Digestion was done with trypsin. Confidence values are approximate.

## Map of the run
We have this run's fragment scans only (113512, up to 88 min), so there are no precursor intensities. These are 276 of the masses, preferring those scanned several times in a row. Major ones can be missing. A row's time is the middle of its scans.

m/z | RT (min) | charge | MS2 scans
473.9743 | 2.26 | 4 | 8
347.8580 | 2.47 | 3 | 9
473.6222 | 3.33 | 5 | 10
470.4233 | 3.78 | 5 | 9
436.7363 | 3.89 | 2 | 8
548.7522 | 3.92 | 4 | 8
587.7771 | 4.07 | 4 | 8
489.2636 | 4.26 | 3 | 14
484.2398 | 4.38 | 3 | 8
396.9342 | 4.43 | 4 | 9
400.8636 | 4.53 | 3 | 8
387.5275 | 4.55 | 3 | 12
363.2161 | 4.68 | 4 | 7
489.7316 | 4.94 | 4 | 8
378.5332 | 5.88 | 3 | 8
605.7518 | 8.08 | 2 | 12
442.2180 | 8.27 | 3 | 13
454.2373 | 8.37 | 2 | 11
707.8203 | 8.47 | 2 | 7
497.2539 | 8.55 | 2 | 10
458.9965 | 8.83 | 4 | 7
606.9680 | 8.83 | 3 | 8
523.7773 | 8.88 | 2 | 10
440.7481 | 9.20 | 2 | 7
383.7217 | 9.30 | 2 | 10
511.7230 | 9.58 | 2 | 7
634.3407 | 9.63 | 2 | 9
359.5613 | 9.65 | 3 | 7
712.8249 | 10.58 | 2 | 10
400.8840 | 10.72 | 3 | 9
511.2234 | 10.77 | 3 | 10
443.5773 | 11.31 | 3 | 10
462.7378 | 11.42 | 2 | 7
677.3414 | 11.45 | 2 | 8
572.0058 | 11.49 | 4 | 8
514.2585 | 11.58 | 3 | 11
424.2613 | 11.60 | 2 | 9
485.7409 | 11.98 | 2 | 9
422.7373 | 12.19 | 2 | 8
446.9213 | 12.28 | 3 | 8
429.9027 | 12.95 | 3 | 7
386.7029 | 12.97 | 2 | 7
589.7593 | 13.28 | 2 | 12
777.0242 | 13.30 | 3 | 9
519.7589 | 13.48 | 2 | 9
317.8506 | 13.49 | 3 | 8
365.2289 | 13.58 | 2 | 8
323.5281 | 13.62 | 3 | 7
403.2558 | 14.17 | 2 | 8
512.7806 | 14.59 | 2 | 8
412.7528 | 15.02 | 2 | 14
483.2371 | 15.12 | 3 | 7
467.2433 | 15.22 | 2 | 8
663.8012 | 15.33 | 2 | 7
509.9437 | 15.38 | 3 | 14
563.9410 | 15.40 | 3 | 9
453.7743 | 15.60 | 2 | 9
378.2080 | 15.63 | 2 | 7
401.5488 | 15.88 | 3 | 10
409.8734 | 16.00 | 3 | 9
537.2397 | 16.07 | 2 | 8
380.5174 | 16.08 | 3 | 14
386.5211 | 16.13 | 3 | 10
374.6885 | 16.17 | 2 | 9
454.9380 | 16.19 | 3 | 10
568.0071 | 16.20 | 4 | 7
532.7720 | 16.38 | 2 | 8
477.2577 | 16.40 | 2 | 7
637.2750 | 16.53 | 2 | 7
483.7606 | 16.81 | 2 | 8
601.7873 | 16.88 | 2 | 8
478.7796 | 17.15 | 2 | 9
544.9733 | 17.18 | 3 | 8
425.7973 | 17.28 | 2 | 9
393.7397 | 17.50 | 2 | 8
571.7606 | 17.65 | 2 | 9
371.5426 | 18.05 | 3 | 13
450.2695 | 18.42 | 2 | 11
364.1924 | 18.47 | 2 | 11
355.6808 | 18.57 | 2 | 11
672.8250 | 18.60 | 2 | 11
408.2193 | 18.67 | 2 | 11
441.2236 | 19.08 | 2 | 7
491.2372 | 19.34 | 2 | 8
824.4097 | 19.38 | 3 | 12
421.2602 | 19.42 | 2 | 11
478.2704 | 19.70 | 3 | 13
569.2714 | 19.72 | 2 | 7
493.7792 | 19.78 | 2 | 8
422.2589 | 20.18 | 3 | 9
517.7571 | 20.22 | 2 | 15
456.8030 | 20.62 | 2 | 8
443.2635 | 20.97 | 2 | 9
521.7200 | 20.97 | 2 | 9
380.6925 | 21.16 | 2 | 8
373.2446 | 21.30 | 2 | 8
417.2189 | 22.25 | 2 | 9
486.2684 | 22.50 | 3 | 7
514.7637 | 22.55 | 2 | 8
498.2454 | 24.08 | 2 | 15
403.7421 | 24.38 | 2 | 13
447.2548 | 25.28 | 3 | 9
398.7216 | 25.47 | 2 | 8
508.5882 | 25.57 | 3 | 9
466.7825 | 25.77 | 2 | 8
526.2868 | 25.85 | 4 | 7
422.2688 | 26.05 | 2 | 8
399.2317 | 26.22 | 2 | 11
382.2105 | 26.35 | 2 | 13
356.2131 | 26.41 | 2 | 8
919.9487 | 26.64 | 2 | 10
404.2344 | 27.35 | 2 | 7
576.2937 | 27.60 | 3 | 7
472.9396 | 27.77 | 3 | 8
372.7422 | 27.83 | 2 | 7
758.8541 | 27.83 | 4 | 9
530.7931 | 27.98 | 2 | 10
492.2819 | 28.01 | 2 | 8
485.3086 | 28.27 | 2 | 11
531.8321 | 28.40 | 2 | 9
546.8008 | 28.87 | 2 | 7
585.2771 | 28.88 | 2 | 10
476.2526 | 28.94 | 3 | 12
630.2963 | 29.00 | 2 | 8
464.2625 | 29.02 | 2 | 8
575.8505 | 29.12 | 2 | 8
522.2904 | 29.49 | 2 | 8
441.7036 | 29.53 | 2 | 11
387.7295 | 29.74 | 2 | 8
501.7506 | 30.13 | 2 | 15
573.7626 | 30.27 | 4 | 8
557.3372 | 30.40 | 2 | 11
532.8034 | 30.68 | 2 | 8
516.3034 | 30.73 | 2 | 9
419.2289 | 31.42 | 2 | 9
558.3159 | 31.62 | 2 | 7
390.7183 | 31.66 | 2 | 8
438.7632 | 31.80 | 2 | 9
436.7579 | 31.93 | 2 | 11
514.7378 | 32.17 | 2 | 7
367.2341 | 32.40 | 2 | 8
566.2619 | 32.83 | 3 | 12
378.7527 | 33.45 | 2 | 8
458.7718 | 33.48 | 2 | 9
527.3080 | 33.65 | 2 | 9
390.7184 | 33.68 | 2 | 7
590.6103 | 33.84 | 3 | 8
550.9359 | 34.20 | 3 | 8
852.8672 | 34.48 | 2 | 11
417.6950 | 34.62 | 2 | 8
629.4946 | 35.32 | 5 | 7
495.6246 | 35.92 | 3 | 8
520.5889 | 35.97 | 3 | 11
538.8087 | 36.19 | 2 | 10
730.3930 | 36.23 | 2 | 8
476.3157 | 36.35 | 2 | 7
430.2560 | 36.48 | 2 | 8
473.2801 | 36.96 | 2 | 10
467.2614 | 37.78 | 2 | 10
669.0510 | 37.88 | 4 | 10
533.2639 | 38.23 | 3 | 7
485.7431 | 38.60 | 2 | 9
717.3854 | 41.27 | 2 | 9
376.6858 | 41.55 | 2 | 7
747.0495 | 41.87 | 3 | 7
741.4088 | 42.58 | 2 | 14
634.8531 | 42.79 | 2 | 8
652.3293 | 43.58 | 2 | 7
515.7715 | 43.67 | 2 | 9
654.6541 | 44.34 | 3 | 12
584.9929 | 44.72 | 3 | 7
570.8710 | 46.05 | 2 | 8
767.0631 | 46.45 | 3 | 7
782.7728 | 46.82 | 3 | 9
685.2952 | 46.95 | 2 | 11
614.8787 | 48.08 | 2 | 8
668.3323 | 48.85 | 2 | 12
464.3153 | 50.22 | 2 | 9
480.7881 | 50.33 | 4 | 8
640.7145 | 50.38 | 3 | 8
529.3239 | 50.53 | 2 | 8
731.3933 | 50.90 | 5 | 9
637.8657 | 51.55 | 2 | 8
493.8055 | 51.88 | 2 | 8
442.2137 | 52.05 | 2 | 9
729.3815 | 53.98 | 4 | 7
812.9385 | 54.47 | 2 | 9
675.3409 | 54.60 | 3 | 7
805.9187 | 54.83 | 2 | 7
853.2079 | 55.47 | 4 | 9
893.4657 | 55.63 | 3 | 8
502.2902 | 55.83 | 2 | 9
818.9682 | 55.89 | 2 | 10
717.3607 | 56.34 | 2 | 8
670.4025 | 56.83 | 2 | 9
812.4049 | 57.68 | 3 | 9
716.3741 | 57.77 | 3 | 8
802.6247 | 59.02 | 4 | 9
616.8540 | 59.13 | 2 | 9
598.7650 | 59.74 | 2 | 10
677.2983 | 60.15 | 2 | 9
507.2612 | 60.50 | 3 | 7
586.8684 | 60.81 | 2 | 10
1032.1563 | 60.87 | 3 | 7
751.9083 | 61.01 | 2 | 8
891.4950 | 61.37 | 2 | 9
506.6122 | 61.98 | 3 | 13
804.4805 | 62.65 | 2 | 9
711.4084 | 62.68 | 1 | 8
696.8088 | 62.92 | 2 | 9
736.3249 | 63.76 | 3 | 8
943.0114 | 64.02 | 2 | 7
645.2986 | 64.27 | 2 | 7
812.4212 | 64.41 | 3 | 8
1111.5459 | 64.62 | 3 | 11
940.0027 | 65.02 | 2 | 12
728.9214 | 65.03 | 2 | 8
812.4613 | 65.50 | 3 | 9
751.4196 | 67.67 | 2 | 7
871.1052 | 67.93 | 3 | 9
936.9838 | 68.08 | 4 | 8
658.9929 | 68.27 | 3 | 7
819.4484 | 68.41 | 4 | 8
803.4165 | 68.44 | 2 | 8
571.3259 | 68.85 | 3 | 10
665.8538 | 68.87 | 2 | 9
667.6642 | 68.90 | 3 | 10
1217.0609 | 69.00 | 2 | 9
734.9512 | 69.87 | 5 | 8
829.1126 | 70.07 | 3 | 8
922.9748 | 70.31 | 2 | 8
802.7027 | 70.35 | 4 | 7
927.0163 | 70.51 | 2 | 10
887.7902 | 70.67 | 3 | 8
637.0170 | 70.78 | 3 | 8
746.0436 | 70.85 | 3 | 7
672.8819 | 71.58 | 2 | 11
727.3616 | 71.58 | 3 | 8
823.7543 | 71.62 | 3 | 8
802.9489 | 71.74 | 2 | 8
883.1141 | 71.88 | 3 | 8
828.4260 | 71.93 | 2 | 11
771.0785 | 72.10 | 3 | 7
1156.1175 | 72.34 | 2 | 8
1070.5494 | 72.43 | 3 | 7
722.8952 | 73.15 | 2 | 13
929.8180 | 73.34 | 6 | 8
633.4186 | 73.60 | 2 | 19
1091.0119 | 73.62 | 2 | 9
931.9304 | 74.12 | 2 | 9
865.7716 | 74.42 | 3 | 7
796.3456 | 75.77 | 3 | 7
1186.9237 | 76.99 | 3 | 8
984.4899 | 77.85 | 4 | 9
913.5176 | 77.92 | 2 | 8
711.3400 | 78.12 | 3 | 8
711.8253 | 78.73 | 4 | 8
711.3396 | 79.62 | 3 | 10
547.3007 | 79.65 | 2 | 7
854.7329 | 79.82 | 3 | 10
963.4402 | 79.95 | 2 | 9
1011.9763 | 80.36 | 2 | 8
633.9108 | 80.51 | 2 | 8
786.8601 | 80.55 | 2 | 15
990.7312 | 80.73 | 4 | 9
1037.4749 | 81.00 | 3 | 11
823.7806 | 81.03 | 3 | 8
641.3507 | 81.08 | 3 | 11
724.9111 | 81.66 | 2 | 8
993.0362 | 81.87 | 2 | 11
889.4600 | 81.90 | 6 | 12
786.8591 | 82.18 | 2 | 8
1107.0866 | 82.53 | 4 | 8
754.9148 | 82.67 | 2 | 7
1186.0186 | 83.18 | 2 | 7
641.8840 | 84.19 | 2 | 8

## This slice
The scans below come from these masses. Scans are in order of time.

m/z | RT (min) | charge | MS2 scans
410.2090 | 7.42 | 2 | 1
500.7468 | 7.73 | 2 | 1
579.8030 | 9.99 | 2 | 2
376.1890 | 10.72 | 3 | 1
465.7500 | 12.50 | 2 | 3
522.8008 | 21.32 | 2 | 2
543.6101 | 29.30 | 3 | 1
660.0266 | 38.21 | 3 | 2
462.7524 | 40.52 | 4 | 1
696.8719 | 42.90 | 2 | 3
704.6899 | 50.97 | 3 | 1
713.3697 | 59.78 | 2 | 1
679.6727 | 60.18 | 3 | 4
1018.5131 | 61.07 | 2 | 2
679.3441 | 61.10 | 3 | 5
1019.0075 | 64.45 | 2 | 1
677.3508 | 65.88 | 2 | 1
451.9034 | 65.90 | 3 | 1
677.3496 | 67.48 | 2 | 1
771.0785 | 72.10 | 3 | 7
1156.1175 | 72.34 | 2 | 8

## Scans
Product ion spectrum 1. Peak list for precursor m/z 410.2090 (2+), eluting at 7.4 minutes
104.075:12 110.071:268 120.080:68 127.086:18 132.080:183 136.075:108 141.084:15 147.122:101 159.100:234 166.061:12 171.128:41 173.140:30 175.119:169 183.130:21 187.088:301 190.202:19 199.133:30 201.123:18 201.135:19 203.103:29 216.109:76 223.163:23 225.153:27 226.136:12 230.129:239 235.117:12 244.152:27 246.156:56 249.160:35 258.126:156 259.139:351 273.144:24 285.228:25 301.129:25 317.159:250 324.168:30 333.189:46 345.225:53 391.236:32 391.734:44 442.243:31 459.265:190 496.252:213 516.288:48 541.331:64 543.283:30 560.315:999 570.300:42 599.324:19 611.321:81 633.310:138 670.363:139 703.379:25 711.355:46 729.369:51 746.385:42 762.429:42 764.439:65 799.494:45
Assignments: 110.071 immonium H, 136.075 immonium Y, 175.119 y1, 235.117 b4-H2O(2+), 317.159 y5(2+), 324.168 b3, 333.189 y3, 496.252 y4, 633.310 y5
Assignment: SVHYTGR [highly likely, 90%]

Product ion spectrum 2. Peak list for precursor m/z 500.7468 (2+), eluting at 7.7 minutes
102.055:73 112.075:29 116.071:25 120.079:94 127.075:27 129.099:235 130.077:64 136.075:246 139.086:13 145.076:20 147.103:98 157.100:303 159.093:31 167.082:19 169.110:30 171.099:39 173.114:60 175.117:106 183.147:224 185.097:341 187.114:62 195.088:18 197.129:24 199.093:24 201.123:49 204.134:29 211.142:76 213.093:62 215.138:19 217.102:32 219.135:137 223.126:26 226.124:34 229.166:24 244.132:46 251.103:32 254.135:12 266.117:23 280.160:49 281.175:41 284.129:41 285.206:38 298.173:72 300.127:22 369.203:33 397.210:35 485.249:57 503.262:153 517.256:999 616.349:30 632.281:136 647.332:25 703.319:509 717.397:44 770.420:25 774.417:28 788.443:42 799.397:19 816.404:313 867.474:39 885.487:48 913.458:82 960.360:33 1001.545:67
Assignments: 157.100 a2, 167.082 b2-H2O, 175.117 y1, 211.142 internal-PI, 298.173 b3, 397.210 internal-PIAD, 517.256 y4, 632.281 y5, 703.319 y6, 816.404 y7, 913.458 y8
Assignment: SPIADPNMR [almost certain, 99%]

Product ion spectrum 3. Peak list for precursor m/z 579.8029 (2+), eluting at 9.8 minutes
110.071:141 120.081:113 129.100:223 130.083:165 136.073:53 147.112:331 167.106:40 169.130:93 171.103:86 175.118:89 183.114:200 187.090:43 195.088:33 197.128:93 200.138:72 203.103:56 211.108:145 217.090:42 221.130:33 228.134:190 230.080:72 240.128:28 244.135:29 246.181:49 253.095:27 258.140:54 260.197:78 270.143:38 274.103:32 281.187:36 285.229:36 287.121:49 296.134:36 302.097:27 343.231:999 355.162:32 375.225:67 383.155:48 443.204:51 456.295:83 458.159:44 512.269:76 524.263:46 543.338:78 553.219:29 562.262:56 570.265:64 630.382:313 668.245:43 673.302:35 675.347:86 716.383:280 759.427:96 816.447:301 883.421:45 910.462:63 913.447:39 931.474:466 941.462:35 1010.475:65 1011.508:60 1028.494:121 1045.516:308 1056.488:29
Assignments: 147.112 y1, 197.128 internal-PV, 200.138 a2, 211.108 b2-NH3, 228.134 b2, 246.181 y2, 274.103 internal-GES, 302.097 internal-DGE, 343.231 y3, 383.155 b4-NH3, 630.382 y6, 759.427 y7, 816.447 y8, 931.474 y9, 1028.494 y10-NH3, 1045.516 y10
Assignment: LNDGESSIPVK [almost certain, 99%]

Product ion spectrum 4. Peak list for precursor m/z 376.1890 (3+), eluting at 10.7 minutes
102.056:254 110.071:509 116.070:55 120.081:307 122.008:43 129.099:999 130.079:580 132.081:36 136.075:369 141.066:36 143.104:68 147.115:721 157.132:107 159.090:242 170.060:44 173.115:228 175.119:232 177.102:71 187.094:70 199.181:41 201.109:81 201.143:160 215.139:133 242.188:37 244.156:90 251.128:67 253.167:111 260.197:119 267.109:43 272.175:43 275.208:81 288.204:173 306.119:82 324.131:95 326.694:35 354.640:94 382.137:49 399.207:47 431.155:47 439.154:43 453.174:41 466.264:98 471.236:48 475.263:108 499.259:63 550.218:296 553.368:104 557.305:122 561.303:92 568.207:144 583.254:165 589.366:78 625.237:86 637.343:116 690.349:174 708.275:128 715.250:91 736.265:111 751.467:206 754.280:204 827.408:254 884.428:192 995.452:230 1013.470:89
Assignments: 102.056 immonium E, 110.071 immonium H, 147.115 y1, 159.090 immonium W, 215.139 a2, 242.188 y2-H2O, 260.197 y2, 306.119 internal-EGH-H2O, 324.131 internal-EGH, 382.137 internal-HED, 431.155 internal-EDW, 453.174 internal-EGHE, 561.303 y4, 690.349 y5, 827.408 y6, 884.428 y7, 995.452 y8-H2O, 1013.470 y8
Assignment: LEGHEDWIK [almost certain, 99%]

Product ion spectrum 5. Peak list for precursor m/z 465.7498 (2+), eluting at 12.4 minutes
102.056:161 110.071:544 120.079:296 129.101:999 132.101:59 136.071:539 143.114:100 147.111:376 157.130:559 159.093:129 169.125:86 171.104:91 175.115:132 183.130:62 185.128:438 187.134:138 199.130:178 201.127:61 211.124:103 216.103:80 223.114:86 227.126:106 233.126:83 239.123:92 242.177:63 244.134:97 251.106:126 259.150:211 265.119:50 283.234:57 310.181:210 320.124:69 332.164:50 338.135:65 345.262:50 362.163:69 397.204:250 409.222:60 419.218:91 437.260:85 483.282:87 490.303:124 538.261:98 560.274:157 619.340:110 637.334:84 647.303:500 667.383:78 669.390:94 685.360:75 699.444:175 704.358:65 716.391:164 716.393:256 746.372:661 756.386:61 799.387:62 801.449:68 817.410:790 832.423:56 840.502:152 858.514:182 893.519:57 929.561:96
Assignments: 129.101 y1-H2O, 147.111 y1, 157.130 a2, 185.128 b2, 310.181 y2, 320.124 internal-SYS-H2O, 338.135 internal-SYS, 397.204 y3, 560.274 y4, 647.303 y5, 746.372 y6, 799.387 y7-H2O, 817.410 y7
Assignment: IAVSYSYK [almost certain, 99%]

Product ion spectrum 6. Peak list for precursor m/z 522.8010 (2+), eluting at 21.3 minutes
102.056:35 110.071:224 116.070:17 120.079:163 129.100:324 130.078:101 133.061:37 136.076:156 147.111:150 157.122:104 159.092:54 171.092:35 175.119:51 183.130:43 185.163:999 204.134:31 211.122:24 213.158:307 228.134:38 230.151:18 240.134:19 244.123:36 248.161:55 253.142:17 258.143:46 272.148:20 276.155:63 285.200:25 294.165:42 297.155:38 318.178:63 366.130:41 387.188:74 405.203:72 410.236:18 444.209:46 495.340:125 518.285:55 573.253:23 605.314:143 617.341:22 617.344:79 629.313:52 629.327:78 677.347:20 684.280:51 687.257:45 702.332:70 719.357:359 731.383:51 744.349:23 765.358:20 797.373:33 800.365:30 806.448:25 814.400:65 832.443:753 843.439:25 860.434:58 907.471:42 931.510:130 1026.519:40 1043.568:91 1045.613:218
Assignments: 102.056 immonium E, 147.111 y1, 185.163 a2, 213.158 b2, 228.134 internal-IN, 258.143 y2-H2O, 276.155 y2, 387.188 y3-H2O, 405.203 y3, 444.209 internal-NSLE, 518.285 y4, 605.314 y5, 702.332 y6-NH3, 719.357 y6, 832.443 y7, 931.510 y8
Assignment: LVINSLEEK [almost certain, 99%]

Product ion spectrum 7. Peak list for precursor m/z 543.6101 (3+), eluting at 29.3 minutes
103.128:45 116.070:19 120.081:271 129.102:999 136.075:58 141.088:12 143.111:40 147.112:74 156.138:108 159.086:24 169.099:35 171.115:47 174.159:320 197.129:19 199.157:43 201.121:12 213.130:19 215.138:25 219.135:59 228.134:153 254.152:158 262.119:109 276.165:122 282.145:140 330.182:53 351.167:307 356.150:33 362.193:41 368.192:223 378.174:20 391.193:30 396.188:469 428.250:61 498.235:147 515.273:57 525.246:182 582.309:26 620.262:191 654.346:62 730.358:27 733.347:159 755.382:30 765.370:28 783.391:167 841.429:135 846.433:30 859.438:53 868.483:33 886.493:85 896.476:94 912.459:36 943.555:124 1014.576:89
Assignments: 254.152 b5-H2O(2+), 276.165 y2, 391.193 y3, 428.250 b4, 620.262 y5, 654.346 b6, 733.347 y6, 765.370 b7-H2O, 783.391 b7, 846.433 y7, 868.483 a8, 896.476 b8
Assignment: KADLPEEILNDDTR [almost certain, 99%]

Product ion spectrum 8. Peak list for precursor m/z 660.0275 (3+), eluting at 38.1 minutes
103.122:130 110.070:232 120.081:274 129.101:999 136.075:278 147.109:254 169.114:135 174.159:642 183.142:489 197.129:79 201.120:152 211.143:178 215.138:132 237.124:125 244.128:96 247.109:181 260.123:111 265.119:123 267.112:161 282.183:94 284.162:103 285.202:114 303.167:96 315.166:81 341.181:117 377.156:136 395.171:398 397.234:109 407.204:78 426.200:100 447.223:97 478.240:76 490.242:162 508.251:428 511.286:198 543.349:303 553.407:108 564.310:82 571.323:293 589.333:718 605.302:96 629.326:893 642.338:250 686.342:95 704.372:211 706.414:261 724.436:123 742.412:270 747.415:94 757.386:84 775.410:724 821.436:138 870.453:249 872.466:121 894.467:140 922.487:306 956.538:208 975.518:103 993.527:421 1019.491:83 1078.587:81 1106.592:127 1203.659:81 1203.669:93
Assignments: 110.070 immonium H, 129.101 y1-H2O, 136.075 immonium Y, 215.138 y4-NH3(2+), 267.112 b2, 282.183 internal-API, 377.156 b3-H2O, 395.171 b3, 490.242 b4-H2O, 508.251 b4, 543.349 y5, 571.323 y16(3+), 605.302 b5, 704.372 b6, 706.414 y6, 747.415 a7, 757.386 b7-H2O, 775.410 b7, 821.436 y7, 872.466 b8, 922.487 y8, 975.518 y9-H2O, 993.527 y9, 1106.592 y10, 1203.659 y11
Assignment: EHQLPVAPIATDYPTVVK [almost certain, 99%]

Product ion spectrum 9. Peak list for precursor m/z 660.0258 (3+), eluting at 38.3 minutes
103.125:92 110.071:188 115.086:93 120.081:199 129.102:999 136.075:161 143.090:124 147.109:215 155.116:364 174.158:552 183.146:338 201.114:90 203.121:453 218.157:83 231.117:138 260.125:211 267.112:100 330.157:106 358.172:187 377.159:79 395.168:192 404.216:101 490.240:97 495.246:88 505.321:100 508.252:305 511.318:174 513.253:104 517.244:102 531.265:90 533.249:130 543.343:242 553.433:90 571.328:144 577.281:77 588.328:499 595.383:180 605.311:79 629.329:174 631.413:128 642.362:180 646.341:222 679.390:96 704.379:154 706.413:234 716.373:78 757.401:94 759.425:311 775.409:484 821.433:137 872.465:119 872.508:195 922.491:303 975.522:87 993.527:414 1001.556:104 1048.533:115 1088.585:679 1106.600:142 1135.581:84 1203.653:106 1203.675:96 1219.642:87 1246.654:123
The same precursor as scan 8 and at about the same time. Shared peaks include that scan's y5, y6, y7, y8, y9, y10, y11 and y16(3+).
Assignments: 110.071 immonium H, 129.102 y1-H2O, 136.075 immonium Y, 267.112 b2, 377.159 b3-H2O, 395.168 b3, 490.240 b4-H2O, 508.252 b4, 543.343 y5, 571.328 y16(3+), 605.311 b5, 629.329 y12-NH3(2+), 704.379 b6, 706.413 y6, 757.401 b7-H2O, 775.409 b7, 821.433 y7, 872.465 b8, 922.491 y8, 975.522 y9-H2O, 993.527 y9, 1088.585 y10-H2O, 1106.600 y10, 1203.653 y11
Assignment: EHQLPVAPIATDYPTVVK [almost certain, 99%]
Apparently also in the isolation window: VMSELLLEGEAK, 2+, precursor 659.85. Ions: 231.117 b2, 404.216 y4, 646.341 y6, 759.425 y7, 872.508 y8, 1001.556 y9

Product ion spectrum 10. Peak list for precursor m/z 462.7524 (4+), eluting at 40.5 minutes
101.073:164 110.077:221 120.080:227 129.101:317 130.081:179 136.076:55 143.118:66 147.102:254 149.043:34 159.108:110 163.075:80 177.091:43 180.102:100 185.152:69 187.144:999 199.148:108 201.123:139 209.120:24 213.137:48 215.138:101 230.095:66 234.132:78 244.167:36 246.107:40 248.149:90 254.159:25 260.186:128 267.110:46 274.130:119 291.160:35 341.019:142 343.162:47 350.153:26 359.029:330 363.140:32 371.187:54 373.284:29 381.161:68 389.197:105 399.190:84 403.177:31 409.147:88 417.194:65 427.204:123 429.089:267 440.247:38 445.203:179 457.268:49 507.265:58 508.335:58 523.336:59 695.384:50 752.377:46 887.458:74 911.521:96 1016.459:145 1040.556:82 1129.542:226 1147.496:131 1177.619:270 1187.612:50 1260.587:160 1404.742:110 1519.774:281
Assignments: 187.144 y3(2+), 215.138 b2, 343.162 internal-LDN, 373.284 y3, 507.265 y13(3+), 911.521 y8, 1040.556 y9, 1177.619 y10, 1404.742 y12, 1519.774 y13
Assignment: TILDNIHEGHVNMLLK via the M+1 peak [more likely than not, 65%]

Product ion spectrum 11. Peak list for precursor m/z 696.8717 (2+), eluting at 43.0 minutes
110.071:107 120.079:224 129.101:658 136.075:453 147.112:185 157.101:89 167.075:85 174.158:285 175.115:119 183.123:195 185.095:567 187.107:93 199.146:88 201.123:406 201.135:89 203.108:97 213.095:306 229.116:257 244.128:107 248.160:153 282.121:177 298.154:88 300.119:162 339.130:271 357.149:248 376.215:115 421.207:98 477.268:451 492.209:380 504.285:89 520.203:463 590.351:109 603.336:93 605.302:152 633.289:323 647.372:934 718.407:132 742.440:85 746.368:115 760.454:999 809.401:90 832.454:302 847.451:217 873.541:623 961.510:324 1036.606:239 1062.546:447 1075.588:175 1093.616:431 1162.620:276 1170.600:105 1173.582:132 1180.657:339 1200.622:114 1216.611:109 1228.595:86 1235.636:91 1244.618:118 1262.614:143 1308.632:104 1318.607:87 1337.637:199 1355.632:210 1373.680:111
Assignments: 129.101 y1-H2O, 136.075 immonium Y, 147.112 y1, 185.095 a2, 248.160 y2, 300.119 b3, 339.130 b4-H2O, 376.215 y3, 421.207 internal-SGYI, 477.268 y4, 492.209 a5, 520.203 b5, 590.351 y5, 633.289 b6, 647.372 y6, 742.440 y7-H2O, 746.368 b7, 760.454 y7, 873.541 y8, 1036.606 y9, 1093.616 y10, 1180.657 y11
Assignment: DPSGYIIGITQTK [almost certain, 99%]

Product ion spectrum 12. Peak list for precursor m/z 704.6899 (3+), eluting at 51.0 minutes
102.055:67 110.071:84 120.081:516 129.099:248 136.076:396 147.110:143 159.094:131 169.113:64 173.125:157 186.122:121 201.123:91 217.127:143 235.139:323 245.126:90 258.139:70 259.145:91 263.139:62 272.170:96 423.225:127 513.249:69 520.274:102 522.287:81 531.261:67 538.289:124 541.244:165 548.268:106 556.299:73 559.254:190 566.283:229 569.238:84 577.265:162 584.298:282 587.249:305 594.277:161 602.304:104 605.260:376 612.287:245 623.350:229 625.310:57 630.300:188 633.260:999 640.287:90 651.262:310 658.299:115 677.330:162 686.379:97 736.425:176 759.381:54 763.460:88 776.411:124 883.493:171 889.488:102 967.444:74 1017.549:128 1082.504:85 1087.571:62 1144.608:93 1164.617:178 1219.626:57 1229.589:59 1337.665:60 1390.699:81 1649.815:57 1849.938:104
Assignments: 102.055 immonium E, 110.071 immonium H, 120.081 immonium F, 136.076 immonium Y, 245.126 b2-H2O, 263.139 b2, 423.225 y3, 513.249 b9(2+), 522.287 y4, 623.350 y5, 625.310 b5, 736.425 y6, 883.493 y7, 1082.504 b10, 1087.571 y9, 1144.608 y10, 1229.589 b11, 1849.938 y16
Assignment: VYPHQQNTGGFFITVFEK [almost certain, 99%]

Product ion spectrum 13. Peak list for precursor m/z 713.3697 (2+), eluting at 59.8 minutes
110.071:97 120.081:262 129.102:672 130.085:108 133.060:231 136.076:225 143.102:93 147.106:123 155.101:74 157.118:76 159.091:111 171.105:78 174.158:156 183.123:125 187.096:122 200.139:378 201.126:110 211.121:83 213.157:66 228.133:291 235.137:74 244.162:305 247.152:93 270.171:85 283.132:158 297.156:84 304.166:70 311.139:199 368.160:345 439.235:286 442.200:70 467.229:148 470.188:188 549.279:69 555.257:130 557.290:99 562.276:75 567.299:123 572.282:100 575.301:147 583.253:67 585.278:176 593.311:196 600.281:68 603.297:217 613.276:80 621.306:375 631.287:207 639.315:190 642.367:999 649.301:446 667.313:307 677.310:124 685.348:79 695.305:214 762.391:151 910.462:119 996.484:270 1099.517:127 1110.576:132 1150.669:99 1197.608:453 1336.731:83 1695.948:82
Assignments: 120.081 immonium F, 159.091 immonium W, 200.139 a2, 228.133 b2, 297.156 b3-H2O, 562.276 y5, 631.287 y6-H2O, 649.301 y6, 762.391 y7, 996.484 y9
Assignment: NISLSFISGSWGR via the M+2 peak [more likely than not, 75%]

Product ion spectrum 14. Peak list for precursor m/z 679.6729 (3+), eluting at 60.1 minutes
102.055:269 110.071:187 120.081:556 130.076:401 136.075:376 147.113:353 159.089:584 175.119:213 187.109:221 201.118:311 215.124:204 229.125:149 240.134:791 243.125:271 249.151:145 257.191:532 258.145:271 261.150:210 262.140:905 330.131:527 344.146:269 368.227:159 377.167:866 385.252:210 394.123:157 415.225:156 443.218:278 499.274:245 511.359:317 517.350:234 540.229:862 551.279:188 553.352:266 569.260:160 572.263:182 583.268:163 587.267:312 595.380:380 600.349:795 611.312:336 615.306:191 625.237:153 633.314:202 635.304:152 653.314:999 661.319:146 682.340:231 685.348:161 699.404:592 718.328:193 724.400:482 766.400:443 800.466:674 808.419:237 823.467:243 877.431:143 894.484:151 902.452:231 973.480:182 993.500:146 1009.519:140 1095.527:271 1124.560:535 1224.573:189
Assignments: 102.055 immonium E, 136.075 immonium Y, 147.113 y1, 240.134 b3-H2O, 258.145 b3, 262.140 y2, 330.131 internal-VDD, 344.146 internal-DDI, 377.167 y3, 394.123 internal-YN[+0.9840]D, 540.229 y4, 569.260 b6-H2O, 587.267 b6, 635.304 y5-H2O, 653.314 y5, 682.340 b7-H2O, 766.400 y6, 877.431 y7-NH3, 1095.527 y9, 1224.573 y10
Assignment: ASVVDDIIESNQILYN[+0.9840]DK [almost certain, 99%]

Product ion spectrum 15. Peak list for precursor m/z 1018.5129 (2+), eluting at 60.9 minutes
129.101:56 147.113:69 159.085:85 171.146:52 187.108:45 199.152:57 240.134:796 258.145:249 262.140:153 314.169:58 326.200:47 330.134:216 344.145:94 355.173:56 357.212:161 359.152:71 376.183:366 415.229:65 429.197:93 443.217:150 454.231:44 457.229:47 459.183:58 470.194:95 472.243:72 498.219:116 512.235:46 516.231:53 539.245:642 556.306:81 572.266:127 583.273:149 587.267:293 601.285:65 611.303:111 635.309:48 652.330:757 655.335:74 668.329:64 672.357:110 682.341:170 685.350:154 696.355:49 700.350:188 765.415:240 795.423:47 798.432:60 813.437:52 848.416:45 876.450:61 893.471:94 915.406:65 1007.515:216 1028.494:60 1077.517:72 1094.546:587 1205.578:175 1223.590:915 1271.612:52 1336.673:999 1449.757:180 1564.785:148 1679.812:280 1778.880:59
Against scan 14, this peptide measures about 0.99 Da lighter. The peaks in common include that scan's b3, b6, y1 and y2. Moved by the same mass: scan 14's y3 to 376.183, y4 to 539.245, y5 to 652.330, y6 to 765.415, y9 to 1094.546.
Assignments: 129.101 y1-H2O, 147.113 y1, 187.108 internal-SV, 240.134 b3-H2O, 258.145 b3, 262.140 y2, 314.169 internal-VVD, 344.145 internal-DDI, 357.212 b4, 359.152 y3-NH3, 376.183 y3, 429.197 internal-VVDD, 454.231 b5-H2O, 457.229 internal-DDII, 459.183 internal-ESNQ, 472.243 b5, 539.245 y4, 587.267 b6, 635.309 y5-NH3, 652.330 y5, 672.357 a7, 682.341 b7-H2O, 700.350 b7, 765.415 y6, 795.423 b8-H2O, 813.437 b8, 876.450 y7-NH3, 893.471 y7, 1007.515 y8, 1077.517 y9-NH3, 1094.546 y9, 1205.578 y10-H2O, 1223.590 y10, 1271.612 b12, 1336.673 y11, 1449.757 y12, 1564.785 y13, 1679.812 y14, 1778.880 y15
Assignment: ASVVDDIIESNQILYNDK [almost certain, 99%]

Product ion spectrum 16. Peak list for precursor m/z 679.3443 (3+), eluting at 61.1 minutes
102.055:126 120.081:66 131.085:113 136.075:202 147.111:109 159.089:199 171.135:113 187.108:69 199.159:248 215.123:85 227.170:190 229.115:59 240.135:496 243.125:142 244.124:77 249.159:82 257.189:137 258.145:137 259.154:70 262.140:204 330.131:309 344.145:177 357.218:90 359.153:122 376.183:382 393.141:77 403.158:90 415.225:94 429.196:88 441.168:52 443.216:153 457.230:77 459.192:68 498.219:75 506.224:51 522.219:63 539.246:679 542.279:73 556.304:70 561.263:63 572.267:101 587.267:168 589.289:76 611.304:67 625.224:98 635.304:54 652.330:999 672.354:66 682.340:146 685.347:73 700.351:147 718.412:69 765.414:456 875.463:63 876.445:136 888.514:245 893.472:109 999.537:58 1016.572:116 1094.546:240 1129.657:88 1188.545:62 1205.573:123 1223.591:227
The same neutral mass as scan 15, in a different charge state and at about the same time. The peaks in common include that scan's y2, y3, y4, y5, y6, y7, y9 and y10.
Assignments: 102.055 immonium E, 136.075 immonium Y, 147.111 y1, 187.108 internal-SV, 240.135 b3-H2O, 258.145 b3, 262.140 y2, 330.131 internal-VDD, 344.145 internal-DDI, 359.153 y3-NH3, 376.183 y3, 393.141 internal-YND, 429.196 internal-VVDD, 443.216 internal-VDDI, 457.230 internal-DDII, 506.224 internal-LYND, 522.219 y4-NH3, 539.246 y4, 587.267 b6, 635.304 y5-NH3, 652.330 y5, 672.354 a7, 682.340 b7-H2O, 700.351 b7, 765.414 y6, 875.463 y7-H2O, 876.445 y7-NH3, 893.472 y7, 1094.546 y9, 1205.573 y10-H2O, 1223.591 y10
Assignment: ASVVDDIIESNQILYNDK [almost certain, 99%]

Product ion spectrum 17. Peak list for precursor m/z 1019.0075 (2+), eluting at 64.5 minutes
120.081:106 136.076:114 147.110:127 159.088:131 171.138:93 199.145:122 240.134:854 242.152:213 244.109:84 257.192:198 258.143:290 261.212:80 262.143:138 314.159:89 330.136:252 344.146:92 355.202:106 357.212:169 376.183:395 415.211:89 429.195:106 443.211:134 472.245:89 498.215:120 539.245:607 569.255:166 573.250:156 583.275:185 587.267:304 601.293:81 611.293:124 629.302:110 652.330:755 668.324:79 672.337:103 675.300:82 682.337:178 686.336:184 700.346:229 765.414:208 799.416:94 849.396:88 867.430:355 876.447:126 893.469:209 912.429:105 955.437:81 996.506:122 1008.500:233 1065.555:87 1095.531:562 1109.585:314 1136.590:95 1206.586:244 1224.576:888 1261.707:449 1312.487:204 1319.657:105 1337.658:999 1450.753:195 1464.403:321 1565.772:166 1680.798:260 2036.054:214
The same neutral mass as scan 14, in a different charge state, but 4 min later. A modification may sit on another residue here, which would move the fragments between the two sites. Shared peaks include that scan's b3, b6, y2, y9 and y10.
Assignments: 136.076 immonium Y, 199.145 internal-VV, 240.134 b3-H2O, 242.152 internal-QI, 258.143 b3, 262.143 y2, 344.146 internal-DDI, 357.212 b4, 376.183 y3, 429.195 internal-VVDD, 443.211 internal-VDDI, 472.245 b5, 539.245 y4, 569.255 b6-H2O, 587.267 b6, 652.330 y5, 682.337 b7-H2O, 700.346 b7, 765.414 y6, 876.447 y7-NH3, 893.469 y7, 1008.500 y8, 1095.531 y9, 1224.576 y10, 1319.657 y11-H2O, 1337.658 y11, 1450.753 y12, 1565.772 y13, 1680.798 y14
Assignment: ASVVDDIIESN[+0.9840]QILYNDK [almost certain, 99%]

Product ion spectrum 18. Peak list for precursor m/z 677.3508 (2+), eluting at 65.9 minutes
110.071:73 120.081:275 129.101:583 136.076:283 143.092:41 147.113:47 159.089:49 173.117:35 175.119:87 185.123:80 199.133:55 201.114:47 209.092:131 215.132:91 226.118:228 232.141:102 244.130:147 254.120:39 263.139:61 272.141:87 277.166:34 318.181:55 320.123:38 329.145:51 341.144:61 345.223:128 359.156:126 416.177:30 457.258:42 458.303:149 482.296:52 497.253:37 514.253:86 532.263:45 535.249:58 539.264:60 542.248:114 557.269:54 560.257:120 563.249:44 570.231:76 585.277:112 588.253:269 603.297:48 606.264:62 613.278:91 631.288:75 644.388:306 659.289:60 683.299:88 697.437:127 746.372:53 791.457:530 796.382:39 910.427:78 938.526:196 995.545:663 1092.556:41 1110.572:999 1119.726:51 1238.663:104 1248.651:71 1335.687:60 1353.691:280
Assignments: 120.081 immonium F, 159.089 immonium W, 175.119 y1, 226.118 b2-H2O, 232.141 y2, 244.130 b2, 320.123 internal-DGF, 341.144 b3-H2O, 345.223 y3, 359.156 b3, 416.177 b4, 535.249 a5, 563.249 b5, 644.388 y5, 791.457 y6, 938.526 y7, 995.545 y8, 1092.556 y9-H2O, 1110.572 y9, 1238.663 y10, 1353.691 precursor
Assignment: DKDGFFWILGR [almost certain, 99%]

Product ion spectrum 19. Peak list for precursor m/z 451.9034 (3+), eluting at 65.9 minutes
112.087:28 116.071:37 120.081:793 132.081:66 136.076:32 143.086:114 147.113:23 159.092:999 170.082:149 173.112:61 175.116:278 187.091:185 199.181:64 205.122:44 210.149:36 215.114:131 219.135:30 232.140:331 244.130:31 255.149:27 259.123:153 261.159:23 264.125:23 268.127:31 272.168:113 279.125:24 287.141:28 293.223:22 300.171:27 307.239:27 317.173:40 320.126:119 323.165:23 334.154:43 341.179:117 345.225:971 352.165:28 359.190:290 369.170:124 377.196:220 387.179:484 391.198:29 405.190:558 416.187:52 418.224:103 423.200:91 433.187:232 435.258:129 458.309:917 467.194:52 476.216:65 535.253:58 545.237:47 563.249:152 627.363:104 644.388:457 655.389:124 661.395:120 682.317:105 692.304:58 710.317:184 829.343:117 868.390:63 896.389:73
Same neutral mass as scan 18, at another charge and at about the same time. Shared peaks include scan 18's b2, b5, y1, y2, y3 and y5.
Assignments: 112.087 immonium R-NH3, 120.081 immonium F, 159.092 immonium W, 175.116 y1, 215.114 y2-NH3, 232.140 y2, 244.130 b2, 300.171 internal-WI, 320.126 internal-DGF, 334.154 internal-FW, 345.225 y3, 352.165 internal-GFF, 458.309 y4, 467.194 internal-DGFF, 535.253 a5, 545.237 b5-H2O, 563.249 b5, 627.363 y5-NH3, 644.388 y5, 682.317 a6, 692.304 b6-H2O, 710.317 b6, 896.389 b7
Assignment: DKDGFFWILGR [almost certain, 99%]

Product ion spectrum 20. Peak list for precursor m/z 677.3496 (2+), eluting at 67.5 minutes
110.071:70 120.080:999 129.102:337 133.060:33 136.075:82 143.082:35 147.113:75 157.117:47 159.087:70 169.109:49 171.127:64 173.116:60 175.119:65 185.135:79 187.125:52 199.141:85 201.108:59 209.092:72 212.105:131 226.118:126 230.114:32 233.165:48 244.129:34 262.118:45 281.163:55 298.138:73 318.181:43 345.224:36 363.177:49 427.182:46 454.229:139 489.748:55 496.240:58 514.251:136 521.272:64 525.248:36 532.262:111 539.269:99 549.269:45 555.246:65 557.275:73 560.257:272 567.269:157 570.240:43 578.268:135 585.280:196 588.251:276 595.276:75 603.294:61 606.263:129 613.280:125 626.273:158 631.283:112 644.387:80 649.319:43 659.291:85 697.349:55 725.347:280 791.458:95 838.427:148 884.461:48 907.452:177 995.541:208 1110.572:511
The same precursor as scan 18, but 2 min later. Recurring here: scan 18's b2, y1, y3, y5, y6, y8 and y9.
Assignments: 120.080 immonium F, 175.119 y1, 226.118 b2-H2O, 244.129 b2, 345.224 y3, 496.240 b8-H2O(2+), 644.387 y5, 791.458 y6, 995.541 y8, 1110.572 y9
Assignment: DKDGFFWILGR [almost certain, 98%]

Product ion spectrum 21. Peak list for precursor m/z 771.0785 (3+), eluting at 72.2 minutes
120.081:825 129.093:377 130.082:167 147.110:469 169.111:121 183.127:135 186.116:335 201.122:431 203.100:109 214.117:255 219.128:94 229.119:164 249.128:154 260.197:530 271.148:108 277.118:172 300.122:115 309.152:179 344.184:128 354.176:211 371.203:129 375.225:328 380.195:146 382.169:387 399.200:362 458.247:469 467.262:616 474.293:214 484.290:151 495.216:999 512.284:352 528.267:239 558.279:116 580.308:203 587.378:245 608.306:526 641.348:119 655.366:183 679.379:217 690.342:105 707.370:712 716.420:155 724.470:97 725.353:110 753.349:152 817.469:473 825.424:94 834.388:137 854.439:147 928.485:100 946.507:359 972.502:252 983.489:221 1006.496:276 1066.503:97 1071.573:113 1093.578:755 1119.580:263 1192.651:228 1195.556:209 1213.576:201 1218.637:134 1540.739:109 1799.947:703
Assignments: 120.081 immonium F, 260.197 y2, 344.184 internal-TEL, 371.203 a5, 375.225 y3, 380.195 internal-PPNA, 382.169 b5-NH3, 399.200 b5, 474.293 y4, 484.290 a6, 512.284 b6, 587.378 y5, 608.306 internal-PPNADL, 716.420 y6, 817.469 y7, 946.507 y8, 1006.496 b11, 1093.578 y9, 1119.580 b12, 1192.651 y10, 1799.947 y16
Assignment: GAGNVIPPNADLVFETELVDIK [almost certain, 99%]

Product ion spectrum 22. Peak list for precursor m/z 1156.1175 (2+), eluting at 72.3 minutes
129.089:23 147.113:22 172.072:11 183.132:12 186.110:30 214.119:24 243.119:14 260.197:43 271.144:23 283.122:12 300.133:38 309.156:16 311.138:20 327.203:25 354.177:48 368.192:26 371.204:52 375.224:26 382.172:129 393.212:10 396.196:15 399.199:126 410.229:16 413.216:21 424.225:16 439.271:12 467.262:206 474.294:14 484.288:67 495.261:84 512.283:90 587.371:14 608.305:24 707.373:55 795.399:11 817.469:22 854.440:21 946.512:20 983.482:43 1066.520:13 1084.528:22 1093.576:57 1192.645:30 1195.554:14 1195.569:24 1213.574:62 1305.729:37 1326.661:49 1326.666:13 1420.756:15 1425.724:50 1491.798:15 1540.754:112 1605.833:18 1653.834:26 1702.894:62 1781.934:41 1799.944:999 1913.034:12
The same neutral mass as scan 21, in a different charge state and at about the same time. The peaks in common include that scan's y3, y4, y5, y7, y8, y9, y10 and y16.
Assignments: 147.113 y1, 172.072 internal-GN, 214.119 internal-NV, 260.197 y2, 300.133 b4, 309.156 internal-PPN, 327.203 internal-NVI, 371.204 a5, 375.224 y3, 382.172 b5-NH3, 399.199 b5, 474.294 y4, 484.288 a6, 495.261 b6-NH3, 512.283 b6, 587.371 y5, 608.305 internal-PPNADL, 817.469 y7, 946.512 y8, 1093.576 y9, 1192.645 y10, 1305.729 y11, 1420.756 y12, 1491.798 y13, 1605.833 y14, 1702.894 y15, 1781.934 y16-H2O, 1799.944 y16, 1913.034 y17
Assignment: GAGNVIPPNADLVFETELVDIK [almost certain, 99%]

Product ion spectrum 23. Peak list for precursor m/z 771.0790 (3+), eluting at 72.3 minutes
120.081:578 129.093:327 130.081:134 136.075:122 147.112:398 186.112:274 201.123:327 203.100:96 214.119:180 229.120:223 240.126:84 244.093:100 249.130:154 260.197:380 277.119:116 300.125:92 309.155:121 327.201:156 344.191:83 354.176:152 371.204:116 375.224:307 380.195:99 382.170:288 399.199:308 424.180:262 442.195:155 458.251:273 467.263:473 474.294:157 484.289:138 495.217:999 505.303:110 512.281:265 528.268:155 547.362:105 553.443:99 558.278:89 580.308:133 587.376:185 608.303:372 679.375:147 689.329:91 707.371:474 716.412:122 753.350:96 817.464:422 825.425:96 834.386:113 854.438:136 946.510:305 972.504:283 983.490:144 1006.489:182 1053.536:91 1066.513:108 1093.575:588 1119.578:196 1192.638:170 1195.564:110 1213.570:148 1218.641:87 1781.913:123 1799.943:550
The same precursor as scan 21 and at about the same time. Recurring here: that scan's y4, y5, y6, y7, y8, y9, y10 and y16.
Assignments: 120.081 immonium F, 147.112 y1, 201.123 internal-DL-CO, 214.119 internal-NV, 229.120 internal-DL, 260.197 y2, 277.119 internal-FE, 300.125 b4, 309.155 internal-PPN, 327.201 internal-NVI, 371.204 a5, 375.224 y3, 382.170 b5-NH3, 399.199 b5, 474.294 y4, 484.289 a6, 495.217 internal-PPNAD, 512.281 b6, 587.376 y5, 608.303 internal-PPNADL, 716.412 y6, 817.464 y7, 946.510 y8, 1006.489 b11, 1093.575 y9, 1119.578 b12, 1192.638 y10, 1218.641 b13, 1781.913 y16-H2O, 1799.943 y16
Assignment: GAGNVIPPNADLVFETELVDIK [almost certain, 99%]

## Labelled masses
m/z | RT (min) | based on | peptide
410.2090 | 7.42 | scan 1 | SVHYTGR
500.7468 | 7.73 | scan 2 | SPIADPNMR
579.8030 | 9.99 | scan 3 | LNDGESSIPVK
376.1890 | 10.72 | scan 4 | LEGHEDWIK
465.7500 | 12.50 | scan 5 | IAVSYSYK
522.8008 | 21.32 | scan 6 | LVINSLEEK
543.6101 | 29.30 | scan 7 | KADLPEEILNDDTR
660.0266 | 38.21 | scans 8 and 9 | EHQLPVAPIATDYPTVVK
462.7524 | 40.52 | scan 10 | TILDNIHEGHVNMLLK via the M+1 peak (uncertain)
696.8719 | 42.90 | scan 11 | DPSGYIIGITQTK
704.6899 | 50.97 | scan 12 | VYPHQQNTGGFFITVFEK
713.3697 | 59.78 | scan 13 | NISLSFISGSWGR via the M+2 peak (uncertain)
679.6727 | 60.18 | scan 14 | ASVVDDIIESNQILYN[+0.9840]DK
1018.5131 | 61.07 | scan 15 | ASVVDDIIESNQILYNDK
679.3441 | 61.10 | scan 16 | ASVVDDIIESNQILYNDK
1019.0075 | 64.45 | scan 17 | ASVVDDIIESN[+0.9840]QILYNDK
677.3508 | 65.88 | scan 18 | DKDGFFWILGR
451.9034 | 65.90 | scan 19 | DKDGFFWILGR
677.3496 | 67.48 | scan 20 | DKDGFFWILGR
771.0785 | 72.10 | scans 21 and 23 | GAGNVIPPNADLVFETELVDIK
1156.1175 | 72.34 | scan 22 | GAGNVIPPNADLVFETELVDIK